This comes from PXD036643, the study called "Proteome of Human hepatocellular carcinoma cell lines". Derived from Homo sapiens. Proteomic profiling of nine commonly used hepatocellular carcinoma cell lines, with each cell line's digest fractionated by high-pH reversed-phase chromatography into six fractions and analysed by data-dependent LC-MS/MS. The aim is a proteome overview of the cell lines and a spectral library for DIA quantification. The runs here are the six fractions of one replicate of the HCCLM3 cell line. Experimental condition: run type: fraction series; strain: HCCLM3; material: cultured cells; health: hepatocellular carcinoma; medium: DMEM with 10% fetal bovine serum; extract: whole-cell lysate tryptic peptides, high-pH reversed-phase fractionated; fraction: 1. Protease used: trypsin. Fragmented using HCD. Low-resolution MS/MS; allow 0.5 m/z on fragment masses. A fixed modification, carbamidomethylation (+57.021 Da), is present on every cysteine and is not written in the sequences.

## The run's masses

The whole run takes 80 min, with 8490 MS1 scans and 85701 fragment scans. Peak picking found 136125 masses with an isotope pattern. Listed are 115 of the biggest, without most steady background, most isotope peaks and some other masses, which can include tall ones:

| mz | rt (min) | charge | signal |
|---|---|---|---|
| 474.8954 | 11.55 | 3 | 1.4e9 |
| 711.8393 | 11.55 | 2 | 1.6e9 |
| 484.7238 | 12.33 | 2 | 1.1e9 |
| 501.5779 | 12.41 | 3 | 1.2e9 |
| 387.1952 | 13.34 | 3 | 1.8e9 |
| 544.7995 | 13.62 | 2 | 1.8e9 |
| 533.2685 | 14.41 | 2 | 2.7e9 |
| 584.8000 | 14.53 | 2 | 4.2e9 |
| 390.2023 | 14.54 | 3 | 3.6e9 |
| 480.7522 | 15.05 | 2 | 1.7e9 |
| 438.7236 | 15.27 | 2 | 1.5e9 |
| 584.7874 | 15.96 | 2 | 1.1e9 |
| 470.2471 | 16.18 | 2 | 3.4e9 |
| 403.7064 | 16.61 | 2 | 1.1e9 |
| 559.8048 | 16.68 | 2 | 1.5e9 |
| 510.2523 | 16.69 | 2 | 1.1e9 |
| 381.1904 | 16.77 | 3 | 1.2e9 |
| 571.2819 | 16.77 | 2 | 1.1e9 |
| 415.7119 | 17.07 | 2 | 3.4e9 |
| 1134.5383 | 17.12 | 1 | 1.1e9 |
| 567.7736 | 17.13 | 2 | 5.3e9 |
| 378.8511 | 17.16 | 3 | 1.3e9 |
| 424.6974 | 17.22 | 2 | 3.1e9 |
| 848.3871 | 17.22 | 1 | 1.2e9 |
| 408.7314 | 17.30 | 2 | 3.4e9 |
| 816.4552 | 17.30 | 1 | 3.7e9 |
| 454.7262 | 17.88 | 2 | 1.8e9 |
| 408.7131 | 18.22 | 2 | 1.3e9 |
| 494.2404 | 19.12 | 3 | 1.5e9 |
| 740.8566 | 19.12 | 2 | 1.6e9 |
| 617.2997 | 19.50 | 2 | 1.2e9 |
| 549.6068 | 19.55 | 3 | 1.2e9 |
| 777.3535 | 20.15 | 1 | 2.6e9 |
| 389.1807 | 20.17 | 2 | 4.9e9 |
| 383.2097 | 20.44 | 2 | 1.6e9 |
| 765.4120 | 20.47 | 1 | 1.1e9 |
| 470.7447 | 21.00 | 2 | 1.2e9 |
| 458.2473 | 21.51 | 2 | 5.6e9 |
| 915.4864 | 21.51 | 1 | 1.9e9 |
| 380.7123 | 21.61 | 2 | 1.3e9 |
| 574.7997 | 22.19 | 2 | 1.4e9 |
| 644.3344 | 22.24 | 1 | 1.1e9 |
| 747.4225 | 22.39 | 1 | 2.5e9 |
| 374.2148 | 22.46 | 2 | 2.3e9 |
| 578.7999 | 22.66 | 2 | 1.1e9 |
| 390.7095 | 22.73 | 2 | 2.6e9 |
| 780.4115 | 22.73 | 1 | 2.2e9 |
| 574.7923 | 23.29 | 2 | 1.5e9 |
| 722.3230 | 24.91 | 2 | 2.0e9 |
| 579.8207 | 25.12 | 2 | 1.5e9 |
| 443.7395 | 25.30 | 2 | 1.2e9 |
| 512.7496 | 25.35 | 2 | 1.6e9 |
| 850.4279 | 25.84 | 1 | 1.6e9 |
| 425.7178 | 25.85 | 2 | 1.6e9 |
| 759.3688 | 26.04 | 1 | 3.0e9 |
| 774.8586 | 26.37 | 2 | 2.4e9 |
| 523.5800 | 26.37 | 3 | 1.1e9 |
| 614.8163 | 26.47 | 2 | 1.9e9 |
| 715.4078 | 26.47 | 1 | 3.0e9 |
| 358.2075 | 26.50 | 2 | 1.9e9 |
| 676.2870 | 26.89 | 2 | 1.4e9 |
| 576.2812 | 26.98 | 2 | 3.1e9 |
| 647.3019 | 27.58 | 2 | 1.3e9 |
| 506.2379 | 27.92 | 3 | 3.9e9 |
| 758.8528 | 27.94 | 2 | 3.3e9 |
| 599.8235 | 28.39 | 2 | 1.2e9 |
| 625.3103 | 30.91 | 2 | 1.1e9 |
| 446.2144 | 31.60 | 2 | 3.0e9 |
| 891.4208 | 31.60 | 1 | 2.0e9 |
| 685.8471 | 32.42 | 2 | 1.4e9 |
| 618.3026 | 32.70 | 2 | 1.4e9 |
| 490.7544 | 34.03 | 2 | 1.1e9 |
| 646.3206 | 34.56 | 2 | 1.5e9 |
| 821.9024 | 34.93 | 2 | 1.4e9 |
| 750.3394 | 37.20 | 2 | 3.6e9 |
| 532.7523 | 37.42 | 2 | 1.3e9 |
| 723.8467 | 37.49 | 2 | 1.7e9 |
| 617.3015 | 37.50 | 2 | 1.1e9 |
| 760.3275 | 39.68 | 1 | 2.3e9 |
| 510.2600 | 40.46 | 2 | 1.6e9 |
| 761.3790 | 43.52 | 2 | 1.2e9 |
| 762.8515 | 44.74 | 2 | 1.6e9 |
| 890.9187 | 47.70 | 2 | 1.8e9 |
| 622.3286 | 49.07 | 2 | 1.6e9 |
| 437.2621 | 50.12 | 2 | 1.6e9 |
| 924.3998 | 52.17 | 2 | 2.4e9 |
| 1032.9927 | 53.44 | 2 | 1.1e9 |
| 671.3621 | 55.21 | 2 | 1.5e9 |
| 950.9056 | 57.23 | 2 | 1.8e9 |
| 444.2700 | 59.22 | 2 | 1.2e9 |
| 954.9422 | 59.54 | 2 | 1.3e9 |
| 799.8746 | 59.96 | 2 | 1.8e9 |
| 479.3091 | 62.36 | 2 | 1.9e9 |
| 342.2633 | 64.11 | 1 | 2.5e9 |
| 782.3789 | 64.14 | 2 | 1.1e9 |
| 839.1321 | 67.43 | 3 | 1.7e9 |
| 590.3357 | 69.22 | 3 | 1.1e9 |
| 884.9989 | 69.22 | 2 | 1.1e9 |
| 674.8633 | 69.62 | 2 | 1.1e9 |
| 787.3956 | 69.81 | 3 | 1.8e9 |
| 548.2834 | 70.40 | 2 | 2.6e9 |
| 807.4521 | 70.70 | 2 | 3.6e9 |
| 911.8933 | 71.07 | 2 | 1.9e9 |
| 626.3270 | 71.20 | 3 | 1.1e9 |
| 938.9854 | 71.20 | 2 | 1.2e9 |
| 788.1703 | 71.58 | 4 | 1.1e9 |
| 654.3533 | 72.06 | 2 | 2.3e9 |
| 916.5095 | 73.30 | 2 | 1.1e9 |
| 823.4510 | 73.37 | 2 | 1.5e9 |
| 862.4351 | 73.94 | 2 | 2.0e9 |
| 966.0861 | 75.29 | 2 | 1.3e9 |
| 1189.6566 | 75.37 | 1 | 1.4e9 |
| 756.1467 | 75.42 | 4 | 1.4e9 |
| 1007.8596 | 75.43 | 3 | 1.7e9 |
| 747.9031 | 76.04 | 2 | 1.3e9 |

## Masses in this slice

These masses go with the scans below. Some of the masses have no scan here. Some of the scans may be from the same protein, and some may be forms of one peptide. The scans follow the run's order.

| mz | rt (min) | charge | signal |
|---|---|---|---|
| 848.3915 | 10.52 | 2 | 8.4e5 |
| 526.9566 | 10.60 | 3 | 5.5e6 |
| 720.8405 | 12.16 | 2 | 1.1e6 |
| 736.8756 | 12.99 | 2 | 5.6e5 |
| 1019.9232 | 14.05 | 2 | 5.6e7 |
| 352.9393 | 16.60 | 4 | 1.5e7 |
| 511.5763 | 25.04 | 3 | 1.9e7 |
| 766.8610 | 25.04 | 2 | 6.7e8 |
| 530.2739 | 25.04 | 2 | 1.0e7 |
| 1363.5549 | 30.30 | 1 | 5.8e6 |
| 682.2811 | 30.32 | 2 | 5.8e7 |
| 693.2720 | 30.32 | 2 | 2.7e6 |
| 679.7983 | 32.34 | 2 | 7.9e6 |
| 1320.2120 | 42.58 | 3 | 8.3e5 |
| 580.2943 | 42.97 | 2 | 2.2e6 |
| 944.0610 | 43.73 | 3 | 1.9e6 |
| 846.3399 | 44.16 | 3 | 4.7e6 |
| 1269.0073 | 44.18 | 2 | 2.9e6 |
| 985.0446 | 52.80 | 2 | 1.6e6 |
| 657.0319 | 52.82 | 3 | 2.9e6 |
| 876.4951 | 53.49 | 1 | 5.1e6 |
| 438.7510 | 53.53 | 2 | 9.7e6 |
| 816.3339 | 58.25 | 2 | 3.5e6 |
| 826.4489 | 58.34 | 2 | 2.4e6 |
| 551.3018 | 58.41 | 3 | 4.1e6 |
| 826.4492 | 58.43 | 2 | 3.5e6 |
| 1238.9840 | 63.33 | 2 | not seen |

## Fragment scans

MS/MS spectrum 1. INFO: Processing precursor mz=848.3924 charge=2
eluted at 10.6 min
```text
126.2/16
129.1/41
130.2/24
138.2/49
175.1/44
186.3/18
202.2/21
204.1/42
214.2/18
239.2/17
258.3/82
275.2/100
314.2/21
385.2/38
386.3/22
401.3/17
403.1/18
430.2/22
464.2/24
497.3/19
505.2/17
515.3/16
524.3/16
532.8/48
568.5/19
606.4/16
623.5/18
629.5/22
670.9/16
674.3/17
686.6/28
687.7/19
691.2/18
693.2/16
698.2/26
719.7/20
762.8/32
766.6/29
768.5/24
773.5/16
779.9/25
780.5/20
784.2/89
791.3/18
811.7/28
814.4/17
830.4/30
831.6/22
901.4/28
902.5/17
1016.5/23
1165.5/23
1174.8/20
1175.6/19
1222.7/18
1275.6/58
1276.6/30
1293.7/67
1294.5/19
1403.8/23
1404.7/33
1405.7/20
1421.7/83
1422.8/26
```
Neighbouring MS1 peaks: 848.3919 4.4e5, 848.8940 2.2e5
ID: unassigned

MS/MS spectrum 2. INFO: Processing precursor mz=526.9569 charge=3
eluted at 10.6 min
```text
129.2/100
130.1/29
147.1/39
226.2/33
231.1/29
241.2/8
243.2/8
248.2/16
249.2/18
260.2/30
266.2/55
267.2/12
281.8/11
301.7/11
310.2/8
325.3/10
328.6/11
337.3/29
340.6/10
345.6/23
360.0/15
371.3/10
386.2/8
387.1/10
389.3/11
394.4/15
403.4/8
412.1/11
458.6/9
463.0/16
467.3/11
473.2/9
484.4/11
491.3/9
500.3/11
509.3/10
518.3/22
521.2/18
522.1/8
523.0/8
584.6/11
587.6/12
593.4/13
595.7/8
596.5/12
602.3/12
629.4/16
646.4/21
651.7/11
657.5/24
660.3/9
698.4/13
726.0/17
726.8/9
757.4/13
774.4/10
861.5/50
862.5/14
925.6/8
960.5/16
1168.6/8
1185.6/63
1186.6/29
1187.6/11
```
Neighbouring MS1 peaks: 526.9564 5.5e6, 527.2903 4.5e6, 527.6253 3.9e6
ID: KHKPQVSQQEELK
Confidence in the match: 99%
Matched peaks:
y1-H2O 129.2
y1 147.1
y2-NH3 243.2
b2-H2O 248.2
b2-NH3 249.2
y2 260.2
b2 266.2
b5 2+ 310.2
b6 2+ 360.0
y3-H2O 371.3
y3 389.3
b3 or b7-H2O 2+ 394.4
b7 2+ 403.4
b8 2+ 467.3
b4 491.3
y4-H2O 500.3
y4 518.3
precursor-H2O 3+ 521.2
y10 2+ 593.4
y5 646.4
y11 2+ 657.5
b11 2+ 660.3
y12 2+ 726.0
y6-NH3 757.4
y6 774.4
y7 861.5
y7 iso1 862.5
y8 960.5
y10-NH3 1168.6
y10 1185.6
y10 iso1 1186.6

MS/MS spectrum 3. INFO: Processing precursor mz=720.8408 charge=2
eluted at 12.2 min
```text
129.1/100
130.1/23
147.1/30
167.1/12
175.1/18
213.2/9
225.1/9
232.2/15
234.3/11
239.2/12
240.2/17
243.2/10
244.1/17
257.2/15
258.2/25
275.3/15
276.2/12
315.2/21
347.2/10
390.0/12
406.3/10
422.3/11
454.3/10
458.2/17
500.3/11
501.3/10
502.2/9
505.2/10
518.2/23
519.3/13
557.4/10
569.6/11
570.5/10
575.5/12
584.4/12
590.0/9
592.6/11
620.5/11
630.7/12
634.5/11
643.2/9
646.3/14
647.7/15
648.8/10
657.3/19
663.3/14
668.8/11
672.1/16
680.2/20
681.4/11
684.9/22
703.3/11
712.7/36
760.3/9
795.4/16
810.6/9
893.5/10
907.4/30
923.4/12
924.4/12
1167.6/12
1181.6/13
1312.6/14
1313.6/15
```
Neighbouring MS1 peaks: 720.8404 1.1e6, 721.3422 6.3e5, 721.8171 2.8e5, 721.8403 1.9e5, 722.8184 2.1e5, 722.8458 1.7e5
ID: KMEEKNSGN(+0.98)FQK
Confidence in the match: 50%
Close rivals: KMEEKN(+0.98)SGNFQK (35%); none of these (15%)
Matched peaks for the first candidate:
y1-H2O 129.1
y1 147.1
a2 232.2
b2-NH3 243.2
y2-H2O 257.2
y2 275.3
y3 422.3
b4 518.2
b5 646.3
b11 2+ or y11-H2O 2+ 647.7
y6-H2O 663.3
precursor-NH3 2+ 712.7
b6 760.3
y7 795.4
y8 923.4
y10 1181.6
y11 1312.6

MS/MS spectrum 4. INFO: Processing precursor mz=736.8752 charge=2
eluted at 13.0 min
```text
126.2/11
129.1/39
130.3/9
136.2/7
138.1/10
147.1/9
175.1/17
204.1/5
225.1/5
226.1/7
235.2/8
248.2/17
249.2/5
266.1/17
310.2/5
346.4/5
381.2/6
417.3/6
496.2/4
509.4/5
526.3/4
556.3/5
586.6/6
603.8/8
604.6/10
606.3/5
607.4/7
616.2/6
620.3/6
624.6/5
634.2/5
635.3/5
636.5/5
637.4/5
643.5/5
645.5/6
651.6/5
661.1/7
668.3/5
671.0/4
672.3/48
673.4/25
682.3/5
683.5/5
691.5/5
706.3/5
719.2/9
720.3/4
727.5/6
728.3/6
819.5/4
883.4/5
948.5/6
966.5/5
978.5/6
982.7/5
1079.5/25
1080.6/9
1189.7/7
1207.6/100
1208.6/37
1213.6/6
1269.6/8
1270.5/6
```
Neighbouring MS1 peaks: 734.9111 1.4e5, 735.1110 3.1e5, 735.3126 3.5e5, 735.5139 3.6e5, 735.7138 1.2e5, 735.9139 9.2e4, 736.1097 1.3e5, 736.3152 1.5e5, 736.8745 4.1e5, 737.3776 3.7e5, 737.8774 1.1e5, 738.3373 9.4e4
Compared with scan 2, the neutral mass is about 106.11 Da lighter. Shared peaks include that scan's y1. Shifted by that mass, divided by the ion's charge: that scan's y6 to 668.3 (y5 here), y11 2+ to 604.6 (y10 2+ here).
ID: HKPQVSQQEELK + a sodium ion in place of a proton (+21.982 Da) (site open)
Confidence in the match: 90%
Matched peaks:
y1-H2O 129.1
y1 147.1
b2-H2O 248.2
b2 266.1
b3-NH3 346.4
y10 2+ 604.6
y5 668.3
y7 883.4
y8 982.7
y10-H2O 1189.7
y10 1207.6
y10 iso1 1208.6
b10 1213.6

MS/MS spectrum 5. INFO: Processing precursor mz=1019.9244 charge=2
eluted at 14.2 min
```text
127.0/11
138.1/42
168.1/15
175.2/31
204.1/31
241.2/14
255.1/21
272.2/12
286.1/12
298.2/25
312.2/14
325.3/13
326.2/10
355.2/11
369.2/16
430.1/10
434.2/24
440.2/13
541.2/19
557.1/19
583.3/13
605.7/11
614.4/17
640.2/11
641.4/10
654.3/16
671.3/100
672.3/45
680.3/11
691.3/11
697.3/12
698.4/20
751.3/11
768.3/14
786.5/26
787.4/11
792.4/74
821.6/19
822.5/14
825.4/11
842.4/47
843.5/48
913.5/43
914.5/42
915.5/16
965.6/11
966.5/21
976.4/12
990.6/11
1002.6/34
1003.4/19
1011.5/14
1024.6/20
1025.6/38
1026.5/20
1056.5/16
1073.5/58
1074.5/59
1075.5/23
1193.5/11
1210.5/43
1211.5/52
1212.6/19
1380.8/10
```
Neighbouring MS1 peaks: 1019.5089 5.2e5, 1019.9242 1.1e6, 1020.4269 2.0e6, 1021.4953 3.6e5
ID: NGGGGGGGGSGLHCAGN(+0.98)GGGGGGGPR
Confidence in the match: 60%
Close rivals: N(+0.98)GGGGGGGGSGLHCAGNGGGGGGGPR (5%); none of these (35%)
Matched peaks for the first candidate:
y1 175.2
y2 272.2
b4 286.1
y3-NH3 312.2
b5-H2O 325.3
y4-NH3 369.2
b7-NH3 440.2
y8 614.4
b10-H2O 640.2
y9 671.3
y9 iso1 672.3
y16 2+ 691.3
b11-H2O 697.3
b11-NH3 698.4
y10-H2O 768.3
y10 786.5
y10 iso1 787.4
y11-H2O 825.4
y11 843.5
b13 965.6
y13 1074.5
y13 iso1 1075.5
y14 1211.5
y14 iso1 1212.6

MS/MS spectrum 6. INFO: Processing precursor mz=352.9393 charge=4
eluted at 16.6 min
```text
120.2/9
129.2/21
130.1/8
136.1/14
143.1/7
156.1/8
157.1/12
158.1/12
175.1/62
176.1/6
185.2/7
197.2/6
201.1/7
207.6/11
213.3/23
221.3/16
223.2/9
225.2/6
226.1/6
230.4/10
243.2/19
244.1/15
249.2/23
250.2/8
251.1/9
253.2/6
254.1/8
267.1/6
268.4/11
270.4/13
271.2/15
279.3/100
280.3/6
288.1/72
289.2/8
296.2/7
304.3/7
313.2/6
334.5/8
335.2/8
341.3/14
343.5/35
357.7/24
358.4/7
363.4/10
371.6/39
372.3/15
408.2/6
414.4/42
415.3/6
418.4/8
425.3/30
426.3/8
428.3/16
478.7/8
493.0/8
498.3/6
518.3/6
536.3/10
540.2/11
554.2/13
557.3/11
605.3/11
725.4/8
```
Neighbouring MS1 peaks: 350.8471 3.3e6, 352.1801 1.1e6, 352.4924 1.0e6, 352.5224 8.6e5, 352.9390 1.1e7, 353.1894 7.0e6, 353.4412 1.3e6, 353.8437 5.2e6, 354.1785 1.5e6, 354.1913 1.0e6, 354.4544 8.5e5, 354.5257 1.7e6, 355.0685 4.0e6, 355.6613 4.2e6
ID: RREDQGLEHLR
Confidence in the match: 99%
Matched peaks:
a1 129.2
y1-H2O or b2 2+ 157.1
y1 175.1
y2-NH3 271.2
b4 2+ 279.3
y2 288.1
b2-NH3 296.2
b2 313.2
b5 2+ 343.5
b6 2+ 371.6
y3-NH3 408.2
a3 414.4
y3 425.3
y3 iso1 426.3
b7 2+ 428.3
b8 2+ 493.0
y4-H2O 536.3
y4 554.2
b4 557.3

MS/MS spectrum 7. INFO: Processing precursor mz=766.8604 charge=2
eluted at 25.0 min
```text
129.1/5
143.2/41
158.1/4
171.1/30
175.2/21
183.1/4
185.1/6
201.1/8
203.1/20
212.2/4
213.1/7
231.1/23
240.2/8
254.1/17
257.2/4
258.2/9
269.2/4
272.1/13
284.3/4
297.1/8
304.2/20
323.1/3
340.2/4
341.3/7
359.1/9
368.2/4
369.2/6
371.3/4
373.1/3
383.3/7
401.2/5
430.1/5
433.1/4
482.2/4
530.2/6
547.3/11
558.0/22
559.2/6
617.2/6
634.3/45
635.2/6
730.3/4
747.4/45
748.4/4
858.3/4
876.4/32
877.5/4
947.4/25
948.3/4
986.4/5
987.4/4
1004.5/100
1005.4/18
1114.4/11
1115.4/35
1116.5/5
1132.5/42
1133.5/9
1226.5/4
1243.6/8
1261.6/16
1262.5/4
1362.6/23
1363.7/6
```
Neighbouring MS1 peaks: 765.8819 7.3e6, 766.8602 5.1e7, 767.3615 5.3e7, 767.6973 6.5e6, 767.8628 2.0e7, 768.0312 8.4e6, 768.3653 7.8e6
ID: AVTEQGAELSNEER
Confidence in the match: 99%
Matched peaks:
a2 143.2
y1-NH3 158.1
b2 171.1
y1 175.2
b3-H2O 254.1
b3 272.1
y2 304.2
b4-H2O 383.3
b4 401.2
y3 433.1
y4-NH3 530.2
y4 547.3
y5-NH3 617.2
y5 634.3
y5 iso1 635.2
y6-NH3 730.3
y6 747.4
y6 iso1 748.4
y7-H2O 858.3
y7 876.4
y7 iso1 877.5
y8 947.4
y8 iso1 948.3
y9 1004.5
y9 iso1 1005.4
y10-H2O 1114.4
y10 1132.5
y10 iso1 1133.5
y11-H2O 1243.6
y11 1261.6
y11 iso1 1262.5
y12 1362.6
y12 iso1 1363.7

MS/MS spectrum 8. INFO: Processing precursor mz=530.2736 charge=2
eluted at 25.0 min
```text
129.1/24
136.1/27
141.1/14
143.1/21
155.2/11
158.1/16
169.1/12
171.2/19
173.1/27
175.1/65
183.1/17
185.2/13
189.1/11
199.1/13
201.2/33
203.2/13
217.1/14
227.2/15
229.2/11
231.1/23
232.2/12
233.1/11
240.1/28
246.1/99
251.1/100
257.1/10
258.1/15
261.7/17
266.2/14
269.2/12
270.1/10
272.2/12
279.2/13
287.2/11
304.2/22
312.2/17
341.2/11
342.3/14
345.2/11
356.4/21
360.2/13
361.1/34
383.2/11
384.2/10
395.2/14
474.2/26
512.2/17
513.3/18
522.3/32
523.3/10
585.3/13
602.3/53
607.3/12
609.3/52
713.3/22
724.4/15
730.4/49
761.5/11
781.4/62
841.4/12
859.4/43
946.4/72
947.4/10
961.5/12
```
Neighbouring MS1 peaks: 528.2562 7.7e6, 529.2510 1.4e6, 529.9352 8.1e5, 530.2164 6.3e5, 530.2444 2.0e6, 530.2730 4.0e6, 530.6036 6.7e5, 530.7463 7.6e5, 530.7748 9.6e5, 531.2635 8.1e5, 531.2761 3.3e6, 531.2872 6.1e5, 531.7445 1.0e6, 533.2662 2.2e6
ID: LSEQQLDAR
Confidence in the match: 99%
Matched peaks:
a2 173.1
y1 175.1
b2-H2O 183.1
b2 201.2
y2 246.1
b3-H2O 312.2
y3 361.1
y4 474.2
y5-NH3 585.3
y5 602.3
y6 730.4
y7-H2O 841.4
y7 859.4
y8 946.4
y8 iso1 947.4

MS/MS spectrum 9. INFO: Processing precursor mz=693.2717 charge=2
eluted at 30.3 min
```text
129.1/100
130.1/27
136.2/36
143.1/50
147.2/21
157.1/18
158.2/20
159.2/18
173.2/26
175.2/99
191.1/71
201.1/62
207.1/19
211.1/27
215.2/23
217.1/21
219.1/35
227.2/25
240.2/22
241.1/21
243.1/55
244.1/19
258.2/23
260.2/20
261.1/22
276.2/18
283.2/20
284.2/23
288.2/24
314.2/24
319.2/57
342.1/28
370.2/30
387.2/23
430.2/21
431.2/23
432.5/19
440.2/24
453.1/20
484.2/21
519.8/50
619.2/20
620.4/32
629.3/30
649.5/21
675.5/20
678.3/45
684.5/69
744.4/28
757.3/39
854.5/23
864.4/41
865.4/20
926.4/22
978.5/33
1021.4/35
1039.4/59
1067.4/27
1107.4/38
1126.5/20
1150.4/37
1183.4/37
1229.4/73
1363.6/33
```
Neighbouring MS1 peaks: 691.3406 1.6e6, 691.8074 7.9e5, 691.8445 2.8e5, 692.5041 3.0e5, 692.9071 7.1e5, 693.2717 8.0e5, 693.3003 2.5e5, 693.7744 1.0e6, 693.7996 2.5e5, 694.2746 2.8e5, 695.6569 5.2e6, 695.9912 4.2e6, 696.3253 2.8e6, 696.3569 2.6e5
ID: SMENYYQESGR plus a sodium ion in place of a proton (+21.982 Da), site not determined
Confidence in the match: 90%
Matched peaks:
imm(Y) 136.2
y1-H2O 157.1
y1-NH3 158.2
y1 175.2
a2 191.1
b2-H2O 201.1
y2-NH3 215.2
b2 219.1
y3 319.2
a3 342.1
b3 370.2
y4-H2O 430.2
y4-NH3 431.2
b4 484.2
a5 619.2
b5-H2O 629.3
precursor-H2O 2+ 684.5
b8 1067.4

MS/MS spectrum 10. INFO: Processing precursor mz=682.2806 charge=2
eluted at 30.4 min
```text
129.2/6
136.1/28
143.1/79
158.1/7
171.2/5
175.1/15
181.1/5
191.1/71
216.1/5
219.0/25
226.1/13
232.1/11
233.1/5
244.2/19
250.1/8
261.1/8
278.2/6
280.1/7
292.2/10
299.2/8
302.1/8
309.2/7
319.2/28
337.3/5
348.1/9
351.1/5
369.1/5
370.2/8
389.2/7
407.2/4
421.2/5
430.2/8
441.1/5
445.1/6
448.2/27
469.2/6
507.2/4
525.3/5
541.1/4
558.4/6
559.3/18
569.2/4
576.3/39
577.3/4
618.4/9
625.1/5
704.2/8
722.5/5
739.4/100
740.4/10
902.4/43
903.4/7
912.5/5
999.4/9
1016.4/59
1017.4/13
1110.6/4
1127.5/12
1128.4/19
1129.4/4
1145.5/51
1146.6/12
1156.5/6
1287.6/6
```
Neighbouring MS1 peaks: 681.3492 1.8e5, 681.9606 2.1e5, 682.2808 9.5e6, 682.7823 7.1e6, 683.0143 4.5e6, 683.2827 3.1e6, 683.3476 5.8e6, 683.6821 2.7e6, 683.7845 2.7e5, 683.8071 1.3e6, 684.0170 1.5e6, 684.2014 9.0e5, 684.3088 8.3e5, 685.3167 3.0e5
Against scan 9, the neutral mass is about 21.98 Da lighter. The peaks in common include that scan's b2, y1 and y3. Shifted by that mass: that scan's b3 to 348.1.
ID: SMENYYQESGR
Confidence in the match: 99%
Matched peaks:
imm(Y) 136.1
y1-NH3 158.1
y1 175.1
a2 191.1
b2 219.0
y2 232.1
y3-NH3 302.1
y3 319.2
b3 348.1
y6 2+ 370.2
y4-H2O 430.2
b4-NH3 445.1
y4 448.2
y5-H2O 558.4
y5-NH3 559.3
y5 576.3
y5 iso1 577.3
y6 739.4
y6 iso1 740.4
y7 902.4
y7 iso1 903.4
y8-NH3 999.4
y8 1016.4
y8 iso1 1017.4
y9-H2O 1127.5
y9-NH3 1128.4
y9-NH3 iso1 1129.4
y9 1145.5
y9 iso1 1146.6

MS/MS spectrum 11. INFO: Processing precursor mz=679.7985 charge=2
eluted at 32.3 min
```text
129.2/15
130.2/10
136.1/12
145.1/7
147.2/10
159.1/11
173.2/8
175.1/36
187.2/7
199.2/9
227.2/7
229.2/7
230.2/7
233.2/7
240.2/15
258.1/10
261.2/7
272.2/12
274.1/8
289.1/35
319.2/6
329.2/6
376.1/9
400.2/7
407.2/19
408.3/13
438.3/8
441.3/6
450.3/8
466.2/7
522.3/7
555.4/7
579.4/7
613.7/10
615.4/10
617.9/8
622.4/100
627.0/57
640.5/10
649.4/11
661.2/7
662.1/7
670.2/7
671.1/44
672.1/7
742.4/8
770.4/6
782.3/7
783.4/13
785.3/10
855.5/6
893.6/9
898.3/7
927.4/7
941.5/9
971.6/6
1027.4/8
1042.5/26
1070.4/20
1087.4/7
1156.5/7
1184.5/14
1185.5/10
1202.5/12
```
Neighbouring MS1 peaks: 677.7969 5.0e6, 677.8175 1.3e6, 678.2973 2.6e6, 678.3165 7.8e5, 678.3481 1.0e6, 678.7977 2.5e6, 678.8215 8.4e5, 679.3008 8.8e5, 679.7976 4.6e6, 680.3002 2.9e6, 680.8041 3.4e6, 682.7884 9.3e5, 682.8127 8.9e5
ID: DAQELYAAGENR + a sodium ion in place of a proton (+21.982 Da) (site open)
Confidence in the match: 75%
Close rivals: none of these (25%)
Matched peaks:
imm(Y) 136.1
a2 159.1
y1 175.1
b2 187.2
y2-NH3 272.2
y2 289.1
y3-H2O 400.2
a4 or y8-H2O 2+ 438.3
b4 466.2
b5 579.4
y11 2+ 622.4
precursor-H2O 2+ 671.1
b6 742.4
a7 785.3
y8 893.6
b9 941.5
y9-NH3 1027.4
b10 1070.4
a11 1156.5
b11 1184.5
b11 iso1 1185.5

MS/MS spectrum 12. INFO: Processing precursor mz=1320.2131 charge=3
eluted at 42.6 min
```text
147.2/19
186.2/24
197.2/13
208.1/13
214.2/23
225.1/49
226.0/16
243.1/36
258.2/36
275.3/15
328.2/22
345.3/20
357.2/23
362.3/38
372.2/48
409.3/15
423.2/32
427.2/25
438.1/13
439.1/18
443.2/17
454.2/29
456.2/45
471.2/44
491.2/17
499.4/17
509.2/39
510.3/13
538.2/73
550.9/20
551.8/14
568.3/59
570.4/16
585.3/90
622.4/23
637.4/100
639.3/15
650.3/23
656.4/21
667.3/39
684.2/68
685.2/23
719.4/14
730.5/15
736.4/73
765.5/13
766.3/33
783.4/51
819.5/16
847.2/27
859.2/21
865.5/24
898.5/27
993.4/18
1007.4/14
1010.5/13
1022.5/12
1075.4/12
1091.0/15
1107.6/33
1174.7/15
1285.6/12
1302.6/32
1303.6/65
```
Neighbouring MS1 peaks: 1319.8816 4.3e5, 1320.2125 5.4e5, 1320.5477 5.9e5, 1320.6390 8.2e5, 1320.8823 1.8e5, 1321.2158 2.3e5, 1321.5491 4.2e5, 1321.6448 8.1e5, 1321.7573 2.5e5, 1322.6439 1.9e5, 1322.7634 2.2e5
ID: SHSDSESEYSASNSEDDEGVAQEHEEDTNAVIFSQK via the M+1 peak
Confidence in the match: 90%
Matched peaks:
y1 147.2
a2 197.2
b4 2+ 214.2
b2 225.1
y2 275.3
y3 362.3
b4-H2O 409.3
b4 427.2
y4 509.2
y4 iso1 510.3
y5 622.4
b7 730.5
b8 859.2
b19 2+ or y9 1007.4
b9 1022.5

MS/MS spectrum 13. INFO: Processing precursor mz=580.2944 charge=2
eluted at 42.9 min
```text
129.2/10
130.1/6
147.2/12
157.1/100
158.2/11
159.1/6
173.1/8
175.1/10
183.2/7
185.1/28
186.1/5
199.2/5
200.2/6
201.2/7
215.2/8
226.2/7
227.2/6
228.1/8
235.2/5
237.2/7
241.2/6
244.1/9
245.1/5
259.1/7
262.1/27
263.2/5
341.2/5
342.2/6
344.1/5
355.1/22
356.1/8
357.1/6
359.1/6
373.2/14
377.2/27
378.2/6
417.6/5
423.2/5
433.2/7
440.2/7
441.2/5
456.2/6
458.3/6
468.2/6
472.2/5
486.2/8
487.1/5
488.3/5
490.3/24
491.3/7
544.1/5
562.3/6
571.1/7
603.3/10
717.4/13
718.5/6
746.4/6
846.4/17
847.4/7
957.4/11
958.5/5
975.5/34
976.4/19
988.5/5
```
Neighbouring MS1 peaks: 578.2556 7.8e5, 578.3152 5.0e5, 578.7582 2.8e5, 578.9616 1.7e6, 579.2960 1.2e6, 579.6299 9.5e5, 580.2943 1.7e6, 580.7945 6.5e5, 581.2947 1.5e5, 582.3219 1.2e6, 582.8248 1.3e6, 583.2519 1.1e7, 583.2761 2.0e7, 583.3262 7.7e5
ID: AIEENLLDDK
Confidence in the match: 99%
Matched peaks:
y1-H2O 129.2
y1 147.2
a2 157.1
b2 185.1
y2-H2O 244.1
y2 262.1
y3 377.2
y3 iso1 378.2
y4-H2O 472.2
y4 490.3
y4 iso1 491.3
y5 603.3
y6 717.4
y6 iso1 718.5
y7 846.4
y7 iso1 847.4
y8-H2O 957.4
y8 975.5
y8 iso1 976.4

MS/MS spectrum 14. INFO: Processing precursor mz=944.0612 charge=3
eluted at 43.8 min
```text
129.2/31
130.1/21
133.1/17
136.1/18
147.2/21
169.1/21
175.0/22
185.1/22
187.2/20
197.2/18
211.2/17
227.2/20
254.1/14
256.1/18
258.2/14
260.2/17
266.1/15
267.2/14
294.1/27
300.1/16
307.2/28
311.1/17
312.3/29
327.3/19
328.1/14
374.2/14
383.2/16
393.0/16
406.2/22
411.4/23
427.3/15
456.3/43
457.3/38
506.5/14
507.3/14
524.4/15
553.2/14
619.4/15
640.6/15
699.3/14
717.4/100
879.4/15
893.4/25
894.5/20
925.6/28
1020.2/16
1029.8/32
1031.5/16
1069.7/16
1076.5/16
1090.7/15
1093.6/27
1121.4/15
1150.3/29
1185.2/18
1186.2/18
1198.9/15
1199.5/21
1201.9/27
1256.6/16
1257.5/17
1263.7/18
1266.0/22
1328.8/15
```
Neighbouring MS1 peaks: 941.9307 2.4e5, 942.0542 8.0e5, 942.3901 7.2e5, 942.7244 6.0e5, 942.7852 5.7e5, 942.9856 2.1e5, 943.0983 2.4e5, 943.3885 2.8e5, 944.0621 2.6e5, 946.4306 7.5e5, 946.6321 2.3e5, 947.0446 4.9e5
ID: no confident match

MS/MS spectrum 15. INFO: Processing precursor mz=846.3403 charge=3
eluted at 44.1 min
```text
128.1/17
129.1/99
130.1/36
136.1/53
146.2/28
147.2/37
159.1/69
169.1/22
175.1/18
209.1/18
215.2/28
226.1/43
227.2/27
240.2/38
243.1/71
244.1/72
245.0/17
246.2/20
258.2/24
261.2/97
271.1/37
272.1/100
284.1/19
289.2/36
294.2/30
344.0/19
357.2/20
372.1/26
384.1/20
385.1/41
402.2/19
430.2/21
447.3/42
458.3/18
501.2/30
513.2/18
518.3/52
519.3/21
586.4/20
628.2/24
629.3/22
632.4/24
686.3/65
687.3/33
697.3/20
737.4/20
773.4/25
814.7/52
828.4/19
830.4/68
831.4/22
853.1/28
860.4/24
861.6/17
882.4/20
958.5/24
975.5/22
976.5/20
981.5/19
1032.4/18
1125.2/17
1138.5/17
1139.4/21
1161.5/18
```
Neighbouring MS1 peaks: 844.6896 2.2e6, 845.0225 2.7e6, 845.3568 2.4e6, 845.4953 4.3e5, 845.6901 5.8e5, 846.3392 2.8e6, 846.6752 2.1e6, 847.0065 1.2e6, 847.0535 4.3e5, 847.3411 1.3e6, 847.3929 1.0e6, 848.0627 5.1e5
ID: QCLEDSDAGASNEYDSSPAAWNK + a sodium ion in place of a proton (+21.982 Da) (site open)
Confidence in the match: 90%
Matched peaks:
y1-H2O 129.1
imm(Y) 136.1
y1 147.2
imm(W) 159.1
y2-H2O 243.1
y2 261.2
b2-NH3 272.1
b2 289.2
y6 2+ 344.0
b3-H2O 384.1
b3 402.2
y3-NH3 430.2
y3 447.3
y4-NH3 501.2
b4-H2O 513.2
y4 518.3
y4 iso1 519.3
y6 686.3
y6 iso1 687.3
b6-H2O 737.4
y7 773.4
b15-H2O 2+ 830.4
y8 860.4
y9-NH3 958.5
y9 975.5
y21 2+ 1125.2
y10 1138.5

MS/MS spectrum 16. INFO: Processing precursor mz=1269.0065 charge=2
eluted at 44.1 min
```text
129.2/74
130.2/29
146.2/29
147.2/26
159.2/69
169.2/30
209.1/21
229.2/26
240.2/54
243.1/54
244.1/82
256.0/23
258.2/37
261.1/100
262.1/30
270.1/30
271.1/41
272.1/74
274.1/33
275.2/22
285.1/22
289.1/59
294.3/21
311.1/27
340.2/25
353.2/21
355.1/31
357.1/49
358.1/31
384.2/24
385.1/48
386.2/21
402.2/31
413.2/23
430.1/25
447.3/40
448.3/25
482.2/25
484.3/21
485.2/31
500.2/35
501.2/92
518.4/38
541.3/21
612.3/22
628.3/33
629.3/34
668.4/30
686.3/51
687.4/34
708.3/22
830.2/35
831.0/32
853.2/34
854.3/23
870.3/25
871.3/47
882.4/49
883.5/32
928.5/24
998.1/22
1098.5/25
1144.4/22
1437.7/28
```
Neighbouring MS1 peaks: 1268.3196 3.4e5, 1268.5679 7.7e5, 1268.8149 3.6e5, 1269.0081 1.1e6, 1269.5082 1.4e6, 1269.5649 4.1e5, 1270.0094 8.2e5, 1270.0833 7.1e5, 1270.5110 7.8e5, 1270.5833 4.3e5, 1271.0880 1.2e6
ID: QCLEDSDAGASNEYDSSPAAWNK, carrying a sodium ion in place of a proton (+21.982 Da) at an undetermined site
Confidence in the match: 40%
Close rivals: none of these (60%)
Matched peaks:
y1-H2O 129.2
imm(W) 159.2
y2-H2O 243.1
y2 or a2 261.1
b2-H2O 271.1
b2-NH3 272.1
b2 289.1
b3-H2O 384.2
b3 402.2
y3-NH3 430.1
y3 447.3
y4-H2O 500.2
y4 518.4
b5 668.4
y6 686.3
b7-NH3 853.2
b7-NH3 iso1 854.3
b7 870.3

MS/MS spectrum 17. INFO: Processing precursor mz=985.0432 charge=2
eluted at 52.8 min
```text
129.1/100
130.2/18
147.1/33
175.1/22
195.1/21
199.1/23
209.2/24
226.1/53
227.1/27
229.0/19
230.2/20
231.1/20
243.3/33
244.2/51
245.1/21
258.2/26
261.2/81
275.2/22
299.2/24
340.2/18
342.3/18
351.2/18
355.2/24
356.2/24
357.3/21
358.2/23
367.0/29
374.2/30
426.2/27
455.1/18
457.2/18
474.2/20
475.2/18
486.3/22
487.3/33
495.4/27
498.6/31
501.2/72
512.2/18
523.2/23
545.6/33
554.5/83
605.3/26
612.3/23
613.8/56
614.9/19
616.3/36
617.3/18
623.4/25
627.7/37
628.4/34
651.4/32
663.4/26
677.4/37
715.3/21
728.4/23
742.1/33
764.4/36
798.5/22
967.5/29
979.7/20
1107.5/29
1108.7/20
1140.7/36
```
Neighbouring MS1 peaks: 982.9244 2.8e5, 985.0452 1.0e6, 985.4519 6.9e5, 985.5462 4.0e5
ID: KTQHGVLSQQFVELINK
Confidence in the match: 99%
Matched peaks:
y1-H2O 129.1
y1 147.1
b2 230.2
y2 261.2
b3-H2O 340.2
b3 358.2
y3 374.2
b8 2+ 426.2
y4 487.3
b4 495.4
b10 2+ 554.5
y5 616.3
y5 iso1 617.3
a6 623.4
b6 651.4
b12 2+ 677.4
y6 715.3
b13 2+ 742.1
b7 764.4
b14 2+ 798.5
b10 1107.5
b10 iso1 1108.7

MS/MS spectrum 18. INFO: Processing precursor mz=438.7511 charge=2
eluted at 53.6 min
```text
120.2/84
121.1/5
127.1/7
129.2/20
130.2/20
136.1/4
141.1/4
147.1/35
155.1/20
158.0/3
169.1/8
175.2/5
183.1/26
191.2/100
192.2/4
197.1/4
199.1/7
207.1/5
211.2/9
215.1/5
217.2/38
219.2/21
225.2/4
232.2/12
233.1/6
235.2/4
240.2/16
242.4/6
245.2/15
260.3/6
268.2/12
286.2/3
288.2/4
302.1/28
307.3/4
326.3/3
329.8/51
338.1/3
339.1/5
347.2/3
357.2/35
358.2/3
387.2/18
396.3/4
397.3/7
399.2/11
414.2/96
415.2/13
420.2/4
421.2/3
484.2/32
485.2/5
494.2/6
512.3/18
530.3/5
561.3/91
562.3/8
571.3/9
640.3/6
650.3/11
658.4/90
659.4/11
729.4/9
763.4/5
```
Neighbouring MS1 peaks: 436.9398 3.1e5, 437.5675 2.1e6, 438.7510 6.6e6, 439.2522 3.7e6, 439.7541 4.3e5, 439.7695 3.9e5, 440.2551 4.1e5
ID: FAPFGPIK
Confidence in the match: 99%
Matched peaks:
y1-H2O 129.2
y1-NH3 130.2
y1 147.1
a2 191.2
b2 219.2
y2 260.3
a3 288.2
y6 2+ 329.8
y3 357.2
y3 iso1 358.2
y4-H2O 396.3
y4-NH3 397.3
y4 414.2
y4 iso1 415.2
y5 561.3
y5 iso1 562.3
y6-H2O 640.3
y6 658.4
y6 iso1 659.4
y7 729.4

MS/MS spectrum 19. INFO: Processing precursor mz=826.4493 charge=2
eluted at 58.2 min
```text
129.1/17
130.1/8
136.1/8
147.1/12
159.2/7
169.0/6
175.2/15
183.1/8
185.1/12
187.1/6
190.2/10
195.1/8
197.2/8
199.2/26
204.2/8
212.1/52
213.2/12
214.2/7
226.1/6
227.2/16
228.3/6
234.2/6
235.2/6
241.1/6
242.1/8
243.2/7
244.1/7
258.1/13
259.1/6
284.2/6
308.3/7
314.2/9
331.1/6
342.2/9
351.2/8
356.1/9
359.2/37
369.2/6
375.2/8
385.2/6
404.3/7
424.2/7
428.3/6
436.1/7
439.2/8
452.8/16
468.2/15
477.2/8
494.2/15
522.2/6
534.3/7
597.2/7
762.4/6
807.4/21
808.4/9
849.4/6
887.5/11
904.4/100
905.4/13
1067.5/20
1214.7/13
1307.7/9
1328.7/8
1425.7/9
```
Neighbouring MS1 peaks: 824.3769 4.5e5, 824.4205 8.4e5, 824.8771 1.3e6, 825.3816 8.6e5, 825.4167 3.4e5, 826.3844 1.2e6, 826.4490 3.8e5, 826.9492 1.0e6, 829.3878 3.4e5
ID: IIPNFYPPLEGHVR
Confidence in the match: 99%
Matched peaks:
imm(Y) 136.1
y1 175.2
a2 199.2
b2 227.2
y7 2+ 404.3
y8 2+ 452.8
y4 468.2
y9 2+ 534.3
y5 597.2
y7 807.4
y7 iso1 808.4
y8-NH3 887.5
y8 904.4
y8 iso1 905.4
y9 1067.5
y10 1214.7
y11 1328.7
y12 1425.7

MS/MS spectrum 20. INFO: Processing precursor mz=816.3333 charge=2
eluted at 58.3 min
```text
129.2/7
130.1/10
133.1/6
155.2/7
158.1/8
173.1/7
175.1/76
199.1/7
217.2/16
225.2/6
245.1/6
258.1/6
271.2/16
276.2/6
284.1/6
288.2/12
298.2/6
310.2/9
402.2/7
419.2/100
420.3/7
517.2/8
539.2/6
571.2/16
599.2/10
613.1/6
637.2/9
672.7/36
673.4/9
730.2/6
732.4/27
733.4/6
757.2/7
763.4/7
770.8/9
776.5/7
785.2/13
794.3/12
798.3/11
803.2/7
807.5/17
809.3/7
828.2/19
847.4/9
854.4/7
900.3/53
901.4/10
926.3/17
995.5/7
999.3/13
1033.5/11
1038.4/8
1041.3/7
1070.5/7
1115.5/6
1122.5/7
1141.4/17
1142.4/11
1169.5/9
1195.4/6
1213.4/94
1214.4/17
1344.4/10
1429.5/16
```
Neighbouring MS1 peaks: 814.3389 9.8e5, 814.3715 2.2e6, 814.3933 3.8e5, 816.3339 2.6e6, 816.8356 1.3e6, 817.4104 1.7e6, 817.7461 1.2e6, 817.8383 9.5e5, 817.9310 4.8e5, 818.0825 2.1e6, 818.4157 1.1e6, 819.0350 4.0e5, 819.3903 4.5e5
ID: ATDCEGEDVVDMLR, carrying a sodium ion in place of a proton (+21.982 Da) at an undetermined site
Confidence in the match: 90%
Matched peaks:
b2-H2O 155.2
y1-NH3 158.1
b2 173.1
y1 175.1
y2-NH3 271.2
y2 288.2
b3 310.2
y3-NH3 402.2
y3 419.2
y3 iso1 420.3
y4-NH3 or y9 2+ 517.2
a5 571.2
b5 599.2
y12 2+ 730.2
y6 732.4
y6 iso1 733.4
a7 757.2
b7 785.2
precursor-H2O 2+ 807.5
y7 847.4
b8 900.3
b8 iso1 901.4
b9 999.3
y9 1033.5
a10 1070.5
b11-H2O 1195.4
b11 1213.4
b11 iso1 1214.4
b12 1344.4

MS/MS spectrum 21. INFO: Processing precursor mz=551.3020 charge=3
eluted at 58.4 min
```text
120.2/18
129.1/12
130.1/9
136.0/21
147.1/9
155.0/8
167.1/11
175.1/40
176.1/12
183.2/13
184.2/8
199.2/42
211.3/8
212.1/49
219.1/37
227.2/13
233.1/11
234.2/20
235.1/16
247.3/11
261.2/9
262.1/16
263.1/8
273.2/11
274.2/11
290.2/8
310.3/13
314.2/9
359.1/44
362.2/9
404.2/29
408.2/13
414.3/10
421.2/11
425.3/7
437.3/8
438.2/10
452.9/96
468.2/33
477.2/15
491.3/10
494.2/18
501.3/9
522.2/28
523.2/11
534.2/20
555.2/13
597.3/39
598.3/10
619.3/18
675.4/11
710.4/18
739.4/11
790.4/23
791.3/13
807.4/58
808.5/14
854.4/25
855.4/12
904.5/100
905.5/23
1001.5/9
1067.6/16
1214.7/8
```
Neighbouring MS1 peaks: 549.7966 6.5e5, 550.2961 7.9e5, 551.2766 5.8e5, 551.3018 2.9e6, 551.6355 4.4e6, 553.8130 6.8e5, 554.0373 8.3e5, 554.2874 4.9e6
The same neutral mass as scan 19, in a different charge state and at about the same time. Recurring here: that scan's y5, y7, y7 2+, y8, y8 2+, y9, y9 2+ and y10.
ID: IIPNFYPPLEGHVR
Confidence in the match: 99%
Matched peaks:
imm(F) 120.2
imm(Y) 136.0
y1 175.1
a2 199.2
b2 227.2
y2 274.2
y5-H2O 2+ 290.2
y7 2+ 404.2
b7-H2O 2+ 414.3
b4-NH3 421.2
b4 438.2
y8 2+ 452.9
y4 468.2
y9 2+ 534.2
y5 597.3
y5 iso1 598.3
y6 710.4
b13 2+ 739.4
y7-NH3 790.4
y7-NH3 iso1 791.3
y7 807.4
y7 iso1 808.5
y8 904.5
y8 iso1 905.5
y9 1067.6
y10 1214.7

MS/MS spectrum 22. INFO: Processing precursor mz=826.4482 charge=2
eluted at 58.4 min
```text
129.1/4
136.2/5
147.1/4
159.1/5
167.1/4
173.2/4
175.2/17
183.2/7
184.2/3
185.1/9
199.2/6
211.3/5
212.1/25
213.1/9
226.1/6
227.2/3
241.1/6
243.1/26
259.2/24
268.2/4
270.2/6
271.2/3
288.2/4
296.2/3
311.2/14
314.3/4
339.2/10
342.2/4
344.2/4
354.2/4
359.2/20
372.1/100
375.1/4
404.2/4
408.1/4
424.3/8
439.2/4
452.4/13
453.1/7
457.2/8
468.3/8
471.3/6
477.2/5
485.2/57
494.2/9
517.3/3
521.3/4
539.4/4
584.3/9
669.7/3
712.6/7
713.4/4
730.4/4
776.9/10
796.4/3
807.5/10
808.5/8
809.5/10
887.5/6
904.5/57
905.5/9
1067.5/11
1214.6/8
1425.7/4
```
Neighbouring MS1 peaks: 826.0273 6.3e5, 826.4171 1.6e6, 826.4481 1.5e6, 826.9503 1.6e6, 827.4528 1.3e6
The same precursor as scan 19 and at about the same time. Recurring here: that scan's y1, y4, y7, y7 2+, y8, y9, y10 and y12.
ID: IIPNFYPPLEGHVR
Confidence in the match: 99%
Matched peaks:
imm(Y) 136.2
y1 175.2
a2 199.2
b2 227.2
a3 296.2
y7 2+ 404.2
y4 468.3
y12 2+ 713.4
b6-H2O 730.4
y7 807.5
y8-NH3 887.5
y8 904.5
y8 iso1 905.5
y9 1067.5
y10 1214.6
y12 1425.7

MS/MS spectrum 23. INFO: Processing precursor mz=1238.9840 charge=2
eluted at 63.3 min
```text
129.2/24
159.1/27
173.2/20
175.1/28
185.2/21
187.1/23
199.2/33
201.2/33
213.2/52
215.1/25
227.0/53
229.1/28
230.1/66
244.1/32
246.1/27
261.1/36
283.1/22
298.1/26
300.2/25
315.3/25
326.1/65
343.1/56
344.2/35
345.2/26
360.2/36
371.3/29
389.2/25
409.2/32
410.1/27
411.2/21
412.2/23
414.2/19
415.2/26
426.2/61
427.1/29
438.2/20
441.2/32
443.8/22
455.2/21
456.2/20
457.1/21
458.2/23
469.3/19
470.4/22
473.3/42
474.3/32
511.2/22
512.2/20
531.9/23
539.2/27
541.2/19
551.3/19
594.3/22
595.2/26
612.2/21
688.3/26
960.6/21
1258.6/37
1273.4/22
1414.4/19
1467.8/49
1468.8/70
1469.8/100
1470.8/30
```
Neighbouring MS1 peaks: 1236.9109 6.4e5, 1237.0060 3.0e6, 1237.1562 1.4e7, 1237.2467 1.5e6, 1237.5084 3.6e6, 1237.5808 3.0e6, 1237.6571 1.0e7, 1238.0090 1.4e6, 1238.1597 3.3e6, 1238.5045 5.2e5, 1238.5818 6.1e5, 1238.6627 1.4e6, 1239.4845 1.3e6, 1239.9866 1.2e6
ID: DNLTLWTSDSAGEECDAAEGAEN with a sodium ion in place of a proton (+21.982 Da) (unlocalised)
Confidence in the match: 40%
Close rivals: none of these (60%)
Matched peaks:
imm(W) 159.1
b2-NH3 213.2
b2 230.1
a3 315.3
b3-NH3 326.1
b3 343.1
y4 412.2
b4-H2O 426.2
b5-H2O 539.2
y5 541.2
y6-H2O 594.3
y6-NH3 595.2
y6 612.2
y12 1273.4
y14-NH3 1414.4

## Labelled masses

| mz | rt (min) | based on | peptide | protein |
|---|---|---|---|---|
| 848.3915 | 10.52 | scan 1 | unassigned | - |
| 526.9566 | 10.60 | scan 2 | KHKPQVSQQEELK | UQCC6 |
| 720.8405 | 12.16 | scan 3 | KMEEKNSGN(+0.98)FQK (site uncertain) | RECQL |
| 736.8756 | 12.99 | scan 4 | HKPQVSQQEELK, carrying a sodium ion in place of a proton (+21.982 Da) at an undetermined site | UQCC6 |
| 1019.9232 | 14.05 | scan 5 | NGGGGGGGGSGLHCAGN(+0.98)GGGGGGGPR (uncertain) | SNX27, if the peptide is right |
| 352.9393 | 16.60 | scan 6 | RREDQGLEHLR | HKDC1 |
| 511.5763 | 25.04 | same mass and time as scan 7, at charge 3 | AVTEQGAELSNEER | YWHAQ |
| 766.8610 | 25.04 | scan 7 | AVTEQGAELSNEER | YWHAQ |
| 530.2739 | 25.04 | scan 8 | LSEQQLDAR | SNX27 |
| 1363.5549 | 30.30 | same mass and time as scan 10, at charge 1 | SMENYYQESGR | RECQL |
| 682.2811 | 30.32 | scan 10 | SMENYYQESGR | RECQL |
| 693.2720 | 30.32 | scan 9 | SMENYYQESGR + a sodium ion in place of a proton (+21.982 Da) (site open) | RECQL |
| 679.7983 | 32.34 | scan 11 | DAQELYAAGENR and a sodium ion in place of a proton (+21.982 Da), position not fixed by the fragments (uncertain) | ANXA11, if the peptide is right |
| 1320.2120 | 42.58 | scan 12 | SHSDSESEYSASNSEDDEGVAQEHEEDTNAVIFSQK via the M+1 peak | ORC2 |
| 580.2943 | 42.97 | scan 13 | AIEENLLDDK | CRTC2 |
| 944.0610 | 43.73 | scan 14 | unassigned | - |
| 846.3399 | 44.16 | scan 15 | QCLEDSDAGASNEYDSSPAAWNK and a sodium ion in place of a proton (+21.982 Da), position not fixed by the fragments | RECQL |
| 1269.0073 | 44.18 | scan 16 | QCLEDSDAGASNEYDSSPAAWNK + a sodium ion in place of a proton (+21.982 Da) (site open) (only a guess) | RECQL, if the peptide is right |
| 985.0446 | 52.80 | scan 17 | KTQHGVLSQQFVELINK | STX4 |
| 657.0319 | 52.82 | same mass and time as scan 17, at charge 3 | KTQHGVLSQQFVELINK | STX4 |
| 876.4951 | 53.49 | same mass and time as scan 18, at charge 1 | FAPFGPIK | PUF60 |
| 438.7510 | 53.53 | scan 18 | FAPFGPIK | PUF60 |
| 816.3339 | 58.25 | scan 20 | ATDCEGEDVVDMLR with a sodium ion in place of a proton (+21.982 Da); the site is not settled | HKDC1 |
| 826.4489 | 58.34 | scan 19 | IIPNFYPPLEGHVR | INTS3 |
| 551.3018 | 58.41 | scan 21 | IIPNFYPPLEGHVR | INTS3 |
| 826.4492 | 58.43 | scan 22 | IIPNFYPPLEGHVR | INTS3 |
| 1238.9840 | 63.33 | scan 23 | DNLTLWTSDSAGEECDAAEGAEN with a sodium ion in place of a proton (+21.982 Da) (unlocalised) (only a guess) | YWHAQ, if the peptide is right |

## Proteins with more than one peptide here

- Scans 2 and 4: 2 peptides of Ubiquinol-cytochrome c reductase complex assembly factor 6 (UQCC6, Q69YU5). These scans cover residues 59-71 of its 71 residues.
- Scans 3, 9, 10 and 15: 3 peptides of ATP-dependent DNA helicase Q1 (RECQL, P46063). These scans cover residues 48-70, 394-404 and 614-625 of its 649 residues. Scan 16 may belong here too.
- Scans 6 and 20: 2 peptides of Hexokinase HKDC1 (HKDC1, Q2TB90). These scans cover residues 624-637 and 844-854 of its 917 residues.